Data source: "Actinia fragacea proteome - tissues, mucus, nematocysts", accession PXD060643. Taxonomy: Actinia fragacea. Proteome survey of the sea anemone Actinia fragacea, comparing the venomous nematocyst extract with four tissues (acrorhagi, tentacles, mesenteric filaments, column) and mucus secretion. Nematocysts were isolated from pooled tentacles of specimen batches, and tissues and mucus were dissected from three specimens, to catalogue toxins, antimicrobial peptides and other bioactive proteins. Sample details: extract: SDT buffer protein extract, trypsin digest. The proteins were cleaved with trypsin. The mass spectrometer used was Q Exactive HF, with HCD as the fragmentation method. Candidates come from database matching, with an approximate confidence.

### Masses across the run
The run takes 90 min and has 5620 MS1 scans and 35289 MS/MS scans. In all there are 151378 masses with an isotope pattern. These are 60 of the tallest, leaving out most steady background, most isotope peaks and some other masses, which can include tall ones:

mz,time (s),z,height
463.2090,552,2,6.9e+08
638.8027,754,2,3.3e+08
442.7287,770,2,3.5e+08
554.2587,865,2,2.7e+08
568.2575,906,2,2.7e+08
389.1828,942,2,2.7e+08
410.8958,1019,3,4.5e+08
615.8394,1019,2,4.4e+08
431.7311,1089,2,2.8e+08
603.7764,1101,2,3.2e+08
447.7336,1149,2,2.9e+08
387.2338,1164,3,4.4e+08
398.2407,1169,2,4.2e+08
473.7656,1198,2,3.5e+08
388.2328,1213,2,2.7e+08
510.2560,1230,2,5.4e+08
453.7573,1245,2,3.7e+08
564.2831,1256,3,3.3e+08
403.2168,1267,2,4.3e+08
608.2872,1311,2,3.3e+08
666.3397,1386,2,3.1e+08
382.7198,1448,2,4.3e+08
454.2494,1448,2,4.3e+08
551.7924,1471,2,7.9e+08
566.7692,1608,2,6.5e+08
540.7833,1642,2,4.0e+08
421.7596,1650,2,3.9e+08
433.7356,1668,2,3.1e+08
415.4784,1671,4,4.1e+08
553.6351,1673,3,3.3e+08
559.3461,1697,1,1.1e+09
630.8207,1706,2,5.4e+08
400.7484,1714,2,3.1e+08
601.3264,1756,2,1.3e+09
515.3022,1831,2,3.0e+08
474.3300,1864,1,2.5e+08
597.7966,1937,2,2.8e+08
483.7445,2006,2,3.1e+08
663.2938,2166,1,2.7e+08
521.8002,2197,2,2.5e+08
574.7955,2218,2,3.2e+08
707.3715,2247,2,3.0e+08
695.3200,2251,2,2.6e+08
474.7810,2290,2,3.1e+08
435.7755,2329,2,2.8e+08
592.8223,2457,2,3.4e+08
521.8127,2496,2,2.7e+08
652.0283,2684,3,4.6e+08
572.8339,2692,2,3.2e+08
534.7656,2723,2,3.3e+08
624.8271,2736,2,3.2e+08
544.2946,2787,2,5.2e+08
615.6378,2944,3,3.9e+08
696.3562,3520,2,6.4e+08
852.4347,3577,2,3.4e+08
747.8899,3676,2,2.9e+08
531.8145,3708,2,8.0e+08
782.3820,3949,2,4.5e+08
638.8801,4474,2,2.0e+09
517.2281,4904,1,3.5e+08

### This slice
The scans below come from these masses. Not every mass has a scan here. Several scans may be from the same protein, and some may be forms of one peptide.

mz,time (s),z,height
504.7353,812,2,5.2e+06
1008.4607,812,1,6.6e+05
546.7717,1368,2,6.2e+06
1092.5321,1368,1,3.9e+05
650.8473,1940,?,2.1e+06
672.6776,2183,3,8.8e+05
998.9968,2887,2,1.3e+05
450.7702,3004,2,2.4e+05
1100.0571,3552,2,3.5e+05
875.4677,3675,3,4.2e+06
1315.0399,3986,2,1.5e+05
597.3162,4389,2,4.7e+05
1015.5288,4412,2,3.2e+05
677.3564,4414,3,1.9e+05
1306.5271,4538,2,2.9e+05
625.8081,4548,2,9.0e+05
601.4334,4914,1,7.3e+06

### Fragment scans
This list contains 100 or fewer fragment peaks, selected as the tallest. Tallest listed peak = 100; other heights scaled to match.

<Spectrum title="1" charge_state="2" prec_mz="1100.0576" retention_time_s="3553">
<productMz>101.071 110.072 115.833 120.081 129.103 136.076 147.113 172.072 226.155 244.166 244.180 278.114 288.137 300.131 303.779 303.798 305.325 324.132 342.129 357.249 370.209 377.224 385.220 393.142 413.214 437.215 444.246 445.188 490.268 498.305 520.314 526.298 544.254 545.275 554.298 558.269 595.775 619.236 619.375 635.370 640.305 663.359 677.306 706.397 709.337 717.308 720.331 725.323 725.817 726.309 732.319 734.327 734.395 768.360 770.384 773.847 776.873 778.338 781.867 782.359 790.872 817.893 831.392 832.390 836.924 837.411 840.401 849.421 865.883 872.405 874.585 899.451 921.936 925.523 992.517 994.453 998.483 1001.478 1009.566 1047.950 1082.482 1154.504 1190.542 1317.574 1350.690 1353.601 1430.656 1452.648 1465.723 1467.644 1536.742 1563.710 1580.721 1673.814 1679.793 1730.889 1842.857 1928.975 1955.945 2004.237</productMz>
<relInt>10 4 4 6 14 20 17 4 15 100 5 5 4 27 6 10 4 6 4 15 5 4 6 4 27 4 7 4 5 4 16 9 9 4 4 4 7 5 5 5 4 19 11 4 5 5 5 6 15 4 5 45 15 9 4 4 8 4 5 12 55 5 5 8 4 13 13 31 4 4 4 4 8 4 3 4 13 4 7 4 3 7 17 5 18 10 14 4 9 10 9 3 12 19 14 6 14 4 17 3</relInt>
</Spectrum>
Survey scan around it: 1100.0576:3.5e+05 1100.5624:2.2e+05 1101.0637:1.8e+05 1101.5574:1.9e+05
Match: not identified

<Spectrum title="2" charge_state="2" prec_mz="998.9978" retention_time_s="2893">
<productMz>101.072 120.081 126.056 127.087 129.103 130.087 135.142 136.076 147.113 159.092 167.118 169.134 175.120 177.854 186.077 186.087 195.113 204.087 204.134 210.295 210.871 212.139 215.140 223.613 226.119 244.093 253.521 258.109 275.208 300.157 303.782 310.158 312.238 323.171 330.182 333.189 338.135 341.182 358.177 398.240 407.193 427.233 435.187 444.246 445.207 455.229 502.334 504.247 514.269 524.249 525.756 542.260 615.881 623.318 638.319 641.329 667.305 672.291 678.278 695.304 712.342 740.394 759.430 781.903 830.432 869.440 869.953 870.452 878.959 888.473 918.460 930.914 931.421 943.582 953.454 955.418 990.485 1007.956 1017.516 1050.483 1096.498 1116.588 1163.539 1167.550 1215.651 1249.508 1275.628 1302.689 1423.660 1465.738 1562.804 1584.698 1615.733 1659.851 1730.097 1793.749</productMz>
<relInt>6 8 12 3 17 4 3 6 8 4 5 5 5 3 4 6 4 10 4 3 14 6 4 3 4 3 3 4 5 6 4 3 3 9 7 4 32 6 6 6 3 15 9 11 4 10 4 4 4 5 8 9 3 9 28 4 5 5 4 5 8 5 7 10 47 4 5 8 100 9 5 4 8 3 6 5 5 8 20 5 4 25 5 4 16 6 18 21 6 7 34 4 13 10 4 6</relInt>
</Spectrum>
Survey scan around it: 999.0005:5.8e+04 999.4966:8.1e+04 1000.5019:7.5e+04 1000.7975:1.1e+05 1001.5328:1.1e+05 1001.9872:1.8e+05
Match: (pyro)-QEPPPYSVVEEQENLKK
ID confidence: almost certain
Assignments: 101.072 = Imm-Q; 129.103 = y1-H2O; 130.087 = y1-NH3; 136.076 = Imm-Y; 147.113 = y1; 167.118 = internal PP-CO; 195.113 = internal PP; 244.093 = internal EN; 258.109 = internal EQ; 275.208 = y2; 338.135 = b3; 358.177 = internal PPY; 407.193 = a4; 435.187 = b4; 445.207 = internal PPYS; 455.229 = internal PPPY; 502.334 = y4; 542.260 = internal PPPYS; 641.329 = internal PPPYSV; 667.305 = a6; 678.278 = b6-NH3; 695.304 = b6; 759.430 = y6; 781.903 = y13²⁺; 830.432 = y14²⁺; 869.953 = y15-H2O²⁺; 870.452 = y7-H2O; 878.959 = y15²⁺; 888.473 = y7; 990.485 = parent-NH3²⁺; 1017.516 = y8; 1116.588 = y9; 1215.651 = y10; 1302.689 = y11; 1465.738 = y12; 1562.804 = y13; 1659.851 = y14

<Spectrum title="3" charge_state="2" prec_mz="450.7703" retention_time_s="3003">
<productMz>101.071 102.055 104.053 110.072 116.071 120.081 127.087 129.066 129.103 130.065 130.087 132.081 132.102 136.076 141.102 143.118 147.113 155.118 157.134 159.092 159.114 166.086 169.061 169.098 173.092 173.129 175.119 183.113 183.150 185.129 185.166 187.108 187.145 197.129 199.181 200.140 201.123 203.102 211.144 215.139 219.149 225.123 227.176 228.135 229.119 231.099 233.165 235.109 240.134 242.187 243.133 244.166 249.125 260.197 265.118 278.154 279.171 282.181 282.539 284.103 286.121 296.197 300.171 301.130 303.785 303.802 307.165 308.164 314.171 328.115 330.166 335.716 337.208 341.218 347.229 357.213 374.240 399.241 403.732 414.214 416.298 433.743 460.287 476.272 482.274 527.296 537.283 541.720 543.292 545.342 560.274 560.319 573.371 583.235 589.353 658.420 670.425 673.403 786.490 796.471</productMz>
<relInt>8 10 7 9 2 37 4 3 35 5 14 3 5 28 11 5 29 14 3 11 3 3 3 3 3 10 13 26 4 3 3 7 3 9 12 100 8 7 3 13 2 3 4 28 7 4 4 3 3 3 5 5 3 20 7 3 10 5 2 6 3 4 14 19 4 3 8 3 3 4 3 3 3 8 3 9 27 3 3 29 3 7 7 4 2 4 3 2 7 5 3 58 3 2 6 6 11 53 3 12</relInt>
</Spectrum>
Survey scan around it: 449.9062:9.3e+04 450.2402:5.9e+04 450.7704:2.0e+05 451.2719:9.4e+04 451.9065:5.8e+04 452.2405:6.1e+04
Match: NLIWNLK
ID confidence: almost certain
Assignments: 129.103 = y1-H2O; 130.087 = y1-NH3; 147.113 = y1; 159.092 = Imm-W; 200.140 = a2; 228.135 = b2; 242.187 = y2-H2O; 260.197 = y2; 337.208 = y5²⁺; 341.218 = b3; 357.213 = y3-NH3; 374.240 = y3; 414.214 = internal IWN; 527.296 = b4; 543.292 = y4-NH3; 560.319 = y4; 673.403 = y5; 786.490 = y6

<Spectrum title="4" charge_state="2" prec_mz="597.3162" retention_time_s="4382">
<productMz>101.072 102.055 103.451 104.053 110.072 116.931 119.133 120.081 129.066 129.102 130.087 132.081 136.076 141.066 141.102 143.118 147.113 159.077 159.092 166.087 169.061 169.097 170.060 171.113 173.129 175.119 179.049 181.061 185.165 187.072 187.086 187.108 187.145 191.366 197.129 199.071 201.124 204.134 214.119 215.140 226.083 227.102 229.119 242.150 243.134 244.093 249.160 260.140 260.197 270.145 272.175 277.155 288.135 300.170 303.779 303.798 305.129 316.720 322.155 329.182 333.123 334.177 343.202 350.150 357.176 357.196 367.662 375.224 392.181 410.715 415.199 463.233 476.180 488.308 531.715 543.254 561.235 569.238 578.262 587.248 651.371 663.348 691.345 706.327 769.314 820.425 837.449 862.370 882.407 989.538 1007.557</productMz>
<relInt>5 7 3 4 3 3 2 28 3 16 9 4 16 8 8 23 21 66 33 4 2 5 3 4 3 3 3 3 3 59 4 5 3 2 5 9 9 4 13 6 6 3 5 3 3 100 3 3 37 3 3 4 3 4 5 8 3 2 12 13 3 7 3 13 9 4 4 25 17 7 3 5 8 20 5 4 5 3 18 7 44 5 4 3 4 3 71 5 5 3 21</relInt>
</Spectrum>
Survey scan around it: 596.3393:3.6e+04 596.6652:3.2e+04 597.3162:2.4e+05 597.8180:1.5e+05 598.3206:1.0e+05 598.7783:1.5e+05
Match: DAGLWYLDLK
ID confidence: almost certain
Assignments: 101.072 = internal AG-CO; 129.066 = internal AG; 129.102 = y1-H2O; 130.087 = y1-NH3; 136.076 = Imm-Y; 143.118 = internal GL-CO; 147.113 = y1; 159.077 = a2; 159.092 = Imm-W; 169.061 = b2-H2O; 171.113 = internal GL; 187.072 = b2; 201.124 = internal LD-CO; 226.083 = b3-H2O; 229.119 = internal LD; 242.150 = internal AGL; 244.093 = b3; 249.160 = internal YL-CO; 260.197 = y2; 272.175 = internal LW-CO; 277.155 = internal YL; 300.170 = internal LW; 322.155 = internal WY-CO; 329.182 = a4; 350.150 = internal WY; 357.176 = b4; 375.224 = y3; 392.181 = internal YLD; 410.715 = y6-NH3²⁺; 463.233 = internal LWY; 488.308 = y4; 543.254 = b5; 578.262 = internal WYLD; 651.371 = y5; 706.327 = b6; 820.425 = y6-NH3; 837.449 = y6; 989.538 = y8-H2O; 1007.557 = y8

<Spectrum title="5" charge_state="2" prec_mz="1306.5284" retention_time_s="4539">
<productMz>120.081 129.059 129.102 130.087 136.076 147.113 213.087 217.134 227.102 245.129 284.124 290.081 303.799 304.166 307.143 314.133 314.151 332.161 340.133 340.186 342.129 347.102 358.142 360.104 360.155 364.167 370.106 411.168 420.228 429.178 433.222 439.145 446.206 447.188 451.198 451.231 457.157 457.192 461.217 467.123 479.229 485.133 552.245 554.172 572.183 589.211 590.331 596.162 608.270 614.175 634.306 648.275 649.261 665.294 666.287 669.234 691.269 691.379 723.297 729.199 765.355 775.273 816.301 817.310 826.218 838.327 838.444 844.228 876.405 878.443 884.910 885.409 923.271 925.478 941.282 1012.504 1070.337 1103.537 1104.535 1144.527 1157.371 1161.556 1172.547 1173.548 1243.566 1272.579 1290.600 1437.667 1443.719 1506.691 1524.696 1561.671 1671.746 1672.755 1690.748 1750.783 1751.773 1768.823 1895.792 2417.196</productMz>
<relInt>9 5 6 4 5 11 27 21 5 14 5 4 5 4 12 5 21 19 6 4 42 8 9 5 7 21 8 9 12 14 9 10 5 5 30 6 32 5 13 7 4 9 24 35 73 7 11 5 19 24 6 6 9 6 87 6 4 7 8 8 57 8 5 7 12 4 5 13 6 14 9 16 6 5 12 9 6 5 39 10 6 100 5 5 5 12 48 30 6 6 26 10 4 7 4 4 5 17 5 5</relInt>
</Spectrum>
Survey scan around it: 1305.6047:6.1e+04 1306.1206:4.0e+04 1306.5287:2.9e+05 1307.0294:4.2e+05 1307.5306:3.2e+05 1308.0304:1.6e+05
Match: C(pyrocam)EPDEDDPFSFEGPEIVNTSGC(cam)K
ID confidence: more likely than not
Assignments: 120.081 = Imm-F; 129.102 = y1-H2O; 130.087 = y1-NH3; 147.113 = y1; 213.087 = internal PD; 217.134 = internal PF-CO; 227.102 = internal EP; 245.129 = internal PF; 284.124 = internal EGP; 307.143 = y2; 314.151 = internal PFS-H2O; 332.161 = internal PFS; 340.186 = internal PEI; 342.129 = internal EPD; 360.104 = internal DED; 360.155 = internal DPF; 364.167 = y3; 370.106 = b3; 447.188 = internal DPFS; 451.198 = y4; 457.157 = internal PDED; 467.123 = b4-H2O; 479.229 = internal PFSF; 485.133 = b4; 552.245 = y5; 572.183 = internal PDEDD; 596.162 = b5-H2O; 608.270 = internal PFSFE; 614.175 = b5; 648.275 = y6-H2O; 649.261 = y6-NH3; 665.294 = internal PFSFEG; 666.287 = y6; 669.234 = internal PDEDDP; 729.199 = b6; 765.355 = y7; 826.218 = b7-H2O; 844.228 = b7; 876.405 = y16-NH3²⁺; 878.443 = y8; 884.910 = y16²⁺; 885.409 = y16²⁺ M+1; 923.271 = b8-H2O; 941.282 = b8; 1070.337 = b9-H2O; 1104.535 = y10; 1144.527 = y11-NH3; 1157.371 = b10-H2O; 1161.556 = y11; 1272.579 = y12-H2O; 1290.600 = y12; 1437.667 = y13; 1506.691 = y14-H2O; 1524.696 = y14; 1768.823 = y16

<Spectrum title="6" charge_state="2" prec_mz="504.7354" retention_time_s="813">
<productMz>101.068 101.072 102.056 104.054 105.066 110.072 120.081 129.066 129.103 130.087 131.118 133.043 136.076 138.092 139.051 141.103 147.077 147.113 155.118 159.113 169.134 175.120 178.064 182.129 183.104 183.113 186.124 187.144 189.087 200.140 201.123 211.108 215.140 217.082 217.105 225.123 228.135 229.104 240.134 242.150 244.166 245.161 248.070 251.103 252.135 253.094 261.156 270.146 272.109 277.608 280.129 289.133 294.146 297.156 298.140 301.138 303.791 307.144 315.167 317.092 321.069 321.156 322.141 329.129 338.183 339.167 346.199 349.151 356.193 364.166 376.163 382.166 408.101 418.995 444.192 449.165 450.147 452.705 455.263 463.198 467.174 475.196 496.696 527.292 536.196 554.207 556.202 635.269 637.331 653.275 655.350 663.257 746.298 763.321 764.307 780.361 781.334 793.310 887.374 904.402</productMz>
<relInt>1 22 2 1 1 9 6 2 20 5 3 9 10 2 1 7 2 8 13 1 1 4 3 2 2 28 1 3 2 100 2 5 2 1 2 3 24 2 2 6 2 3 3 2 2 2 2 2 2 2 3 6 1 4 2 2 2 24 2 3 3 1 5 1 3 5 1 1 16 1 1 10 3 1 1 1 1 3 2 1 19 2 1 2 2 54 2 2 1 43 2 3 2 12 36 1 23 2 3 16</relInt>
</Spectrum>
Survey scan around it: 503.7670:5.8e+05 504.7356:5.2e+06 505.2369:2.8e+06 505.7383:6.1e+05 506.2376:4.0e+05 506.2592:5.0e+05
Match: NLQVSC(cam)C(cam)K
ID confidence: almost certain
Assignments: 101.072 = Imm-Q; 129.103 = y1-H2O; 130.087 = y1-NH3; 133.043 = Imm-C(cam); 147.113 = y1; 200.140 = a2; 211.108 = b2-NH3; 228.135 = b2; 242.150 = internal LQ; 248.070 = internal SC(cam); 277.608 = y4²⁺; 289.133 = y2-H2O; 297.156 = internal QVS-H2O; 307.144 = y2; 315.167 = internal QVS; 321.069 = internal C(cam)C(cam); 338.183 = b3-H2O; 339.167 = b3-NH3; 356.193 = b3; 382.166 = y6-H2O²⁺; 408.101 = internal SC(cam)C(cam); 449.165 = y3-H2O; 450.147 = y3-NH3; 455.263 = b4; 467.174 = y3; 475.196 = internal QVSC(cam); 536.196 = y4-H2O; 554.207 = y4; 635.269 = y5-H2O; 653.275 = y5; 763.321 = y6-H2O; 764.307 = y6-NH3; 781.334 = y6

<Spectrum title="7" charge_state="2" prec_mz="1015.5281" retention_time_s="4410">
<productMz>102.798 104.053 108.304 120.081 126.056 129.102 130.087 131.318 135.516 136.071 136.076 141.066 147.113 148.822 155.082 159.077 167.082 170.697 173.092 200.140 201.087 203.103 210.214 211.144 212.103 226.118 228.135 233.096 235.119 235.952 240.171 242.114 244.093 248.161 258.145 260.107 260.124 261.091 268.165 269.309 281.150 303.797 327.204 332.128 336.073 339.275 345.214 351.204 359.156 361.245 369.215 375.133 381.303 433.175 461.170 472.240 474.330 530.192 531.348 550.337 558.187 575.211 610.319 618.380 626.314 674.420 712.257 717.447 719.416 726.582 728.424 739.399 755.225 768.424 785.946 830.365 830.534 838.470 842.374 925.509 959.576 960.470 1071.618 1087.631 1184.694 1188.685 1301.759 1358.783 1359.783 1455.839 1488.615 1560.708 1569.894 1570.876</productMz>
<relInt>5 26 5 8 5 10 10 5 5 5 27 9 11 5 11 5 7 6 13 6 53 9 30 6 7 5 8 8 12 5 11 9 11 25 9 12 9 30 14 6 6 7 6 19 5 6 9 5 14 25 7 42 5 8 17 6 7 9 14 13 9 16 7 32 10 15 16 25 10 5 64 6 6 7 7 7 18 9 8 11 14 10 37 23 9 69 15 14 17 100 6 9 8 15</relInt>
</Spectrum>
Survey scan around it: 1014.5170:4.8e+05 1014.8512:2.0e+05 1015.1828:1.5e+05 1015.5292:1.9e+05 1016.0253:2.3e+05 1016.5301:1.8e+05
Match: AEMENPGITQEIVSGILTK
ID confidence: almost certain
Assignments: 104.053 = Imm-M; 129.102 = y1-H2O; 130.087 = y1-NH3; 147.113 = y1; 155.082 = internal PG; 173.092 = a2; 201.087 = b2; 212.103 = internal NP; 233.096 = internal EM-CO; 244.093 = internal EN; 248.161 = y2; 258.145 = internal SGI; 261.091 = internal EM; 268.165 = internal PGI; 332.128 = b3; 359.156 = internal TQE; 361.245 = y3; 369.215 = internal PGIT; 375.133 = internal MEN; 433.175 = a4; 461.170 = b4; 472.240 = internal ITQE; 474.330 = y4; 531.348 = y5; 558.187 = b5-NH3; 575.211 = b5; 618.380 = y6; 626.314 = internal PGITQE; 712.257 = b7-NH3; 717.447 = y7; 719.416 = y14-H2O²⁺; 728.424 = y14²⁺; 830.534 = y8; 842.374 = b8; 959.576 = y9; 1087.631 = y10; 1188.685 = y11; 1301.759 = y12; 1358.783 = y13; 1359.783 = y13 M+1; 1455.839 = y14; 1569.894 = y15

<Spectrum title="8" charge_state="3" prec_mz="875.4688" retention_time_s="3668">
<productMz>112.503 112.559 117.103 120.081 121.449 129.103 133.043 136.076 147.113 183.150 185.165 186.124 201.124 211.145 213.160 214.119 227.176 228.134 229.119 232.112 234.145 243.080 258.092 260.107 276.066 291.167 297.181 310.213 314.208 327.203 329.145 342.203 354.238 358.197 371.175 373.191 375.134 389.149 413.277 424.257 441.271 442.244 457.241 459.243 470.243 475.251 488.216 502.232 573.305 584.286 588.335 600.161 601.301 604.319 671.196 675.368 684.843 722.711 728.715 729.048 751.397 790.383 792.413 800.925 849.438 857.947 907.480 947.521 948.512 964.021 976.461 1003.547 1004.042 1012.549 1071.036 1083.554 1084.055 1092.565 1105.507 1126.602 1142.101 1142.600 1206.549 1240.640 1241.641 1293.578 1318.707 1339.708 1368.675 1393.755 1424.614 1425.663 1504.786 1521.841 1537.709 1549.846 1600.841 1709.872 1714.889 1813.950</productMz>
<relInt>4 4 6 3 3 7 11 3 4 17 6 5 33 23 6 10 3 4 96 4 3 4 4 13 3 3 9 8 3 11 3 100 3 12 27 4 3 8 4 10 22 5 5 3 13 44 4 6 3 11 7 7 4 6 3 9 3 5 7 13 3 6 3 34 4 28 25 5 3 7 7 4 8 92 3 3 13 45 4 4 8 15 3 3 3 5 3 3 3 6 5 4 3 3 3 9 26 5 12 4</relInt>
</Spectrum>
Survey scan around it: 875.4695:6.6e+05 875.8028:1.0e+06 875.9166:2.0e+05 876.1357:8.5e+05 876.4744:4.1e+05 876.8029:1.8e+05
Match: DLLVC(cam)PIVNPGQTNRPVYLPSGSK
ID confidence: almost certain
Assignments: 129.103 = y1-H2O; 133.043 = Imm-C(cam); 136.076 = Imm-Y; 147.113 = y1; 183.150 = internal PI-CO; 185.165 = internal LV-CO; 186.124 = internal VN-CO; 201.124 = a2; 211.145 = internal PI; 213.160 = internal LV; 214.119 = internal VN; 227.176 = internal LL; 229.119 = b2; 232.112 = internal VC(cam)-CO; 234.145 = y2; 258.092 = internal C(cam)P; 260.107 = internal VC(cam); 291.167 = y3; 310.213 = internal PIV; 314.208 = a3; 327.203 = internal IVN; 329.145 = internal PSGS; 342.203 = b3; 371.175 = internal C(cam)PI; 373.191 = internal LVC(cam); 413.277 = a4; 424.257 = internal PIVN; 441.271 = b4; 457.241 = y5-H2O; 470.243 = internal LVC(cam)P; 475.251 = y5; 573.305 = a5; 588.335 = y6; 601.301 = b5; 751.397 = y7; 792.413 = y15-NH3²⁺; 800.925 = y15²⁺; 849.438 = y16-NH3²⁺; 857.947 = y16²⁺; 907.480 = y17²⁺; 947.521 = y9; 964.021 = y18²⁺; 1003.547 = y19-H2O²⁺; 1004.042 = y19-NH3²⁺; 1012.549 = y19²⁺; 1083.554 = y20-H2O²⁺; 1084.055 = y20-NH3²⁺; 1092.565 = y20²⁺; 1142.101 = y21²⁺; 1142.600 = y21²⁺ M+1; 1318.707 = y12; 1600.841 = y15; 1714.889 = y16; 1813.950 = y17

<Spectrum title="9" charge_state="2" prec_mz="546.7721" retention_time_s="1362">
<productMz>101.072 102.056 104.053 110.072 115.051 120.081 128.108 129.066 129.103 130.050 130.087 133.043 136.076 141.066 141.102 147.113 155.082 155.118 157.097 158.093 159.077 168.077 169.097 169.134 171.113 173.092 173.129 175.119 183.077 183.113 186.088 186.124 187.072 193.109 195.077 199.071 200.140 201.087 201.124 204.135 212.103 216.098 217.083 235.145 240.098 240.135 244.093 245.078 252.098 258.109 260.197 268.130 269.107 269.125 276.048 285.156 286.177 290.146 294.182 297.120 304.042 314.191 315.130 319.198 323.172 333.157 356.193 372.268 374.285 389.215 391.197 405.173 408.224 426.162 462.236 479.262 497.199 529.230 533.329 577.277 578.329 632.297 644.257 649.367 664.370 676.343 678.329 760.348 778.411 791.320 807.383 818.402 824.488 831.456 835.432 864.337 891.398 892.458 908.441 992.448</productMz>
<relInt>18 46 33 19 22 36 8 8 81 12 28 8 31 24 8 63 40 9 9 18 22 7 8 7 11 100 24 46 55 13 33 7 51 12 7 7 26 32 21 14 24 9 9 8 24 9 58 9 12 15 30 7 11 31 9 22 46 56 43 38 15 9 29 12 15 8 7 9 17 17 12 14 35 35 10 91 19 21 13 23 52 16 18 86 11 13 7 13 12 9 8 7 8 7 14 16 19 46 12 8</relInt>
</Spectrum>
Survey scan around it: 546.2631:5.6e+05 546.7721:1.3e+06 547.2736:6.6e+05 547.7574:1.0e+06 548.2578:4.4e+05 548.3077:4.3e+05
Match: EAGGEAVANFK
ID confidence: almost certain
Assignments: 101.072 = internal AG-CO; 102.056 = a1; 115.051 = internal GG; 120.081 = Imm-F; 129.066 = internal AG; 129.103 = y1-H2O; 130.087 = y1-NH3; 147.113 = y1; 158.093 = internal AN-CO; 159.077 = internal GE-CO; 171.113 = internal AV; 173.092 = a2; 183.077 = b2-H2O; 186.088 = internal AN; 187.072 = internal GE; 201.087 = b2; 240.098 = b3-H2O; 244.093 = internal GGE; 258.109 = b3; 285.156 = internal VAN; 294.182 = y2; 297.120 = b4-H2O; 315.130 = b4; 333.157 = internal ANF; 356.193 = internal AVAN; 391.197 = y3-NH3; 408.224 = y3; 426.162 = b5-H2O; 462.236 = y4-NH3; 479.262 = y4; 497.199 = b6-H2O; 578.329 = y5; 649.367 = y6; 778.411 = y7; 818.402 = y8-NH3; 835.432 = y8; 892.458 = y9

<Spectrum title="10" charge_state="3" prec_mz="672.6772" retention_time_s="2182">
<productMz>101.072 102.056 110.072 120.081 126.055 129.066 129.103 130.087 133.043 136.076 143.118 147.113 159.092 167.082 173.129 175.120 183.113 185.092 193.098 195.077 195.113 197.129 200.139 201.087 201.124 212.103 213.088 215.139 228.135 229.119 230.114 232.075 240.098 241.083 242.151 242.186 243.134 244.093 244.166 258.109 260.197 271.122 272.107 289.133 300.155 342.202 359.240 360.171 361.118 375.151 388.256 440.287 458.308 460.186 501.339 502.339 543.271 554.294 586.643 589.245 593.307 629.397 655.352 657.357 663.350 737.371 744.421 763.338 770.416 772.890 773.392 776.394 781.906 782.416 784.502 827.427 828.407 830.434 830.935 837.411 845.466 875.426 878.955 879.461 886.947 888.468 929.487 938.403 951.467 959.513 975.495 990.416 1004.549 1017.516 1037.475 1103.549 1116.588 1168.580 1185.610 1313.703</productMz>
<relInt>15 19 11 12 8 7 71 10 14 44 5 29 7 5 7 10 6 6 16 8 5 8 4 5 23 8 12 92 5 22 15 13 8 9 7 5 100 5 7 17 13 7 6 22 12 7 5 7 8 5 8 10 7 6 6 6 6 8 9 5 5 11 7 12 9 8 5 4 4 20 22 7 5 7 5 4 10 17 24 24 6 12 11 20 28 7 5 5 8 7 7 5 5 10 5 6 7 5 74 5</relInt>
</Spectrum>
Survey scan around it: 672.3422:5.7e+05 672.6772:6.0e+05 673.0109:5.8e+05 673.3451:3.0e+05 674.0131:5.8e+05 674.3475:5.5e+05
Match: QEPPPYSVVEEQENLKK selected as M+2
ID confidence: highly likely
Assignments: 101.072 = a1; 102.056 = Imm-E; 129.103 = y1-H2O; 130.087 = y1-NH3; 136.076 = Imm-Y; 147.113 = y1; 230.114 = a2; 240.098 = b2-H2O; 241.083 = b2-NH3; 258.109 = b2; 502.339 = y4; 772.890 = y13-H2O²⁺; 773.392 = y13-NH3²⁺; 781.906 = y13²⁺; 830.434 = y14²⁺; 830.935 = y14²⁺ M+1; 878.955 = y15²⁺; 879.461 = y15²⁺ M+1; 888.468 = y7; 1017.516 = y8; 1116.588 = y9

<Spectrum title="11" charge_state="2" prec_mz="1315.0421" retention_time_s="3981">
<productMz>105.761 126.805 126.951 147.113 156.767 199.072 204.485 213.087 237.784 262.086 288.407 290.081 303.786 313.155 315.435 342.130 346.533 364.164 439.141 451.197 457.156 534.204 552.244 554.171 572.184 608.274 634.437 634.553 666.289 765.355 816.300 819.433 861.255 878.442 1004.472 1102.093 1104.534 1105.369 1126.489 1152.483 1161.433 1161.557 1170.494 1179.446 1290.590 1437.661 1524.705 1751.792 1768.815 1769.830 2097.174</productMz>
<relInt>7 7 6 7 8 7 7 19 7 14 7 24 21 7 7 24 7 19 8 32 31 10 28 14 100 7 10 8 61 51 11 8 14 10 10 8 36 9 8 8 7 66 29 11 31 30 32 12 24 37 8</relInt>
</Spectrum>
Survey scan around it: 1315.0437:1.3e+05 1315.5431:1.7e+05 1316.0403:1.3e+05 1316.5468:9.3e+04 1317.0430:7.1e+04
Match: C(cam)EPDEDDPFSFEGPEIVNTSGC(cam)K
ID confidence: almost certain
Assignments: 147.113 = y1; 213.087 = internal PD; 262.086 = a2; 290.081 = b2; 342.130 = internal EPD; 364.164 = y3; 451.197 = y4; 457.156 = internal PDED; 552.244 = y5; 572.184 = internal PDEDD; 608.274 = internal PFSFE; 666.289 = y6; 765.355 = y7; 861.255 = b7; 878.442 = y8; 1104.534 = y10; 1105.369 = b9; 1161.557 = y11; 1170.494 = y21²⁺; 1290.590 = y12; 1437.661 = y13; 1524.705 = y14; 1751.792 = y16-NH3; 1768.815 = y16; 1769.830 = y16 M+1

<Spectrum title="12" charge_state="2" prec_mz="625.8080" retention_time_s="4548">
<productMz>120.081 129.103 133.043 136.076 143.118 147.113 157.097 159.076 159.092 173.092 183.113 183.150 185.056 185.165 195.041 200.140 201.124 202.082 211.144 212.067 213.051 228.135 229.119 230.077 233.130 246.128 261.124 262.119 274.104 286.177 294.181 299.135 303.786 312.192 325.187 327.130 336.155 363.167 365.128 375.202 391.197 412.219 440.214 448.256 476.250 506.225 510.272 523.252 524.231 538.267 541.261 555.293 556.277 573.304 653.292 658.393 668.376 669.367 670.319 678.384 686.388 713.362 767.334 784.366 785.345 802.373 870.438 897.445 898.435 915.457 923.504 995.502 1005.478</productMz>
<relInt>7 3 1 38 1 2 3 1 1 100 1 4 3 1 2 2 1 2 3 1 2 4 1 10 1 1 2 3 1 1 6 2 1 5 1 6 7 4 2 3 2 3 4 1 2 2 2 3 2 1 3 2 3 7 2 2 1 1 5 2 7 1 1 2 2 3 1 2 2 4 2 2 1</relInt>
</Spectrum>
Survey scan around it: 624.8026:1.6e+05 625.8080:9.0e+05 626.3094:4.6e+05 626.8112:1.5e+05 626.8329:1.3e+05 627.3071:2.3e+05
Match: DNPLTFNIYPG
ID confidence: almost certain
Assignments: 120.081 = Imm-F; 136.076 = Imm-Y; 173.092 = y2; 183.150 = internal PL-CO; 200.140 = internal NI-CO; 202.082 = a2; 211.144 = internal PL; 212.067 = b2-H2O; 213.051 = b2-NH3; 228.135 = internal NI; 230.077 = b2; 233.130 = internal YP-CO; 261.124 = internal YP; 262.119 = internal FN; 294.181 = internal PLT-H2O; 299.135 = a3; 312.192 = internal PLT; 325.187 = internal NPL; 327.130 = b3; 336.155 = y3; 363.167 = internal TFN; 375.202 = internal FNI; 391.197 = internal NIY; 412.219 = a4; 440.214 = b4; 476.250 = internal LTFN; 523.252 = b5-H2O; 524.231 = b5-NH3; 538.267 = internal FNIY; 541.261 = b5; 573.304 = internal PLTFN; 670.319 = b6-H2O; 686.388 = internal PLTFNI; 784.366 = b7-H2O; 785.345 = b7-NH3; 802.373 = b7; 897.445 = b8-H2O; 898.435 = b8-NH3; 915.457 = b8

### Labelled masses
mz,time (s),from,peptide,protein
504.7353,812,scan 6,NLQVSC(cam)C(cam)K,Nucleosome assembly protein 1-like 1 (A0A6P8J4J7)
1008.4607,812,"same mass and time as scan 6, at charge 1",NLQVSC(cam)C(cam)K,Nucleosome assembly protein 1-like 1 (A0A6P8J4J7)
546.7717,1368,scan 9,EAGGEAVANFK,Uncharacterized protein LOC116290231 (A0A6P8HK77)
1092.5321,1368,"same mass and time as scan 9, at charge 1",EAGGEAVANFK,Uncharacterized protein LOC116290231 (A0A6P8HK77)
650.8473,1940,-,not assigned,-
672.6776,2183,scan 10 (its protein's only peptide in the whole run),QEPPPYSVVEEQENLKK selected as M+2,Secretory carrier-associated membrane protein (A0A6P8IDT1) (rests on one peptide)
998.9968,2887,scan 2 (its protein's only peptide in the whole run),(pyro)-QEPPPYSVVEEQENLKK,Secretory carrier-associated membrane protein (A0A6P8IDT1) (rests on one peptide)
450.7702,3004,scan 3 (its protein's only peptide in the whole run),NLIWNLK,Apolipophorins-like (A0A6P8H676) (rests on one peptide)
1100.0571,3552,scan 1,not assigned,-
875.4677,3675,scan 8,DLLVC(cam)PIVNPGQTNRPVYLPSGSK,Uncharacterized protein LOC116290231 (A0A6P8HK77)
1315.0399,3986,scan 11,C(cam)EPDEDDPFSFEGPEIVNTSGC(cam)K,Nucleosome assembly protein 1-like 1 (A0A6P8J4J7)
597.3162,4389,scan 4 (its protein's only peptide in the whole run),DAGLWYLDLK,Hydroxysteroid dehydrogenase-like protein 2 (A0A6P8IDJ4) (rests on one peptide)
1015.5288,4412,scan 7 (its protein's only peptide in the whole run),AEMENPGITQEIVSGILTK,Programmed cell death protein 10-like (A0A6P8IPP4) (rests on one peptide)
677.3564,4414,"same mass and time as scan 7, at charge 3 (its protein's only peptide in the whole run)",AEMENPGITQEIVSGILTK,Programmed cell death protein 10-like (A0A6P8IPP4) (rests on one peptide)
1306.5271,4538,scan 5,C(pyrocam)EPDEDDPFSFEGPEIVNTSGC(cam)K (uncertain),"Nucleosome assembly protein 1-like 1 (A0A6P8J4J7), if the peptide is right"
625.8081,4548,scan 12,DNPLTFNIYPG,Uncharacterized protein LOC116290231 (A0A6P8HK77)
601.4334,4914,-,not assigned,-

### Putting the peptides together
- Scans 6 and 11: 2 peptides of Nucleosome assembly protein 1-like 1 (LOC116308635, A0A6P8J4J7, Actinia tenebrosa). These scans cover residues 70-77 and 260-282 of its 414 residues. Scan 5 may belong here too.
- Scans 8, 9 and 12: 3 peptides of Uncharacterized protein LOC116290231 (LOC116290231, A0A6P8HK77, Actinia tenebrosa). These scans cover residues 140-150, 731-754 and 817-827 of its 960 residues.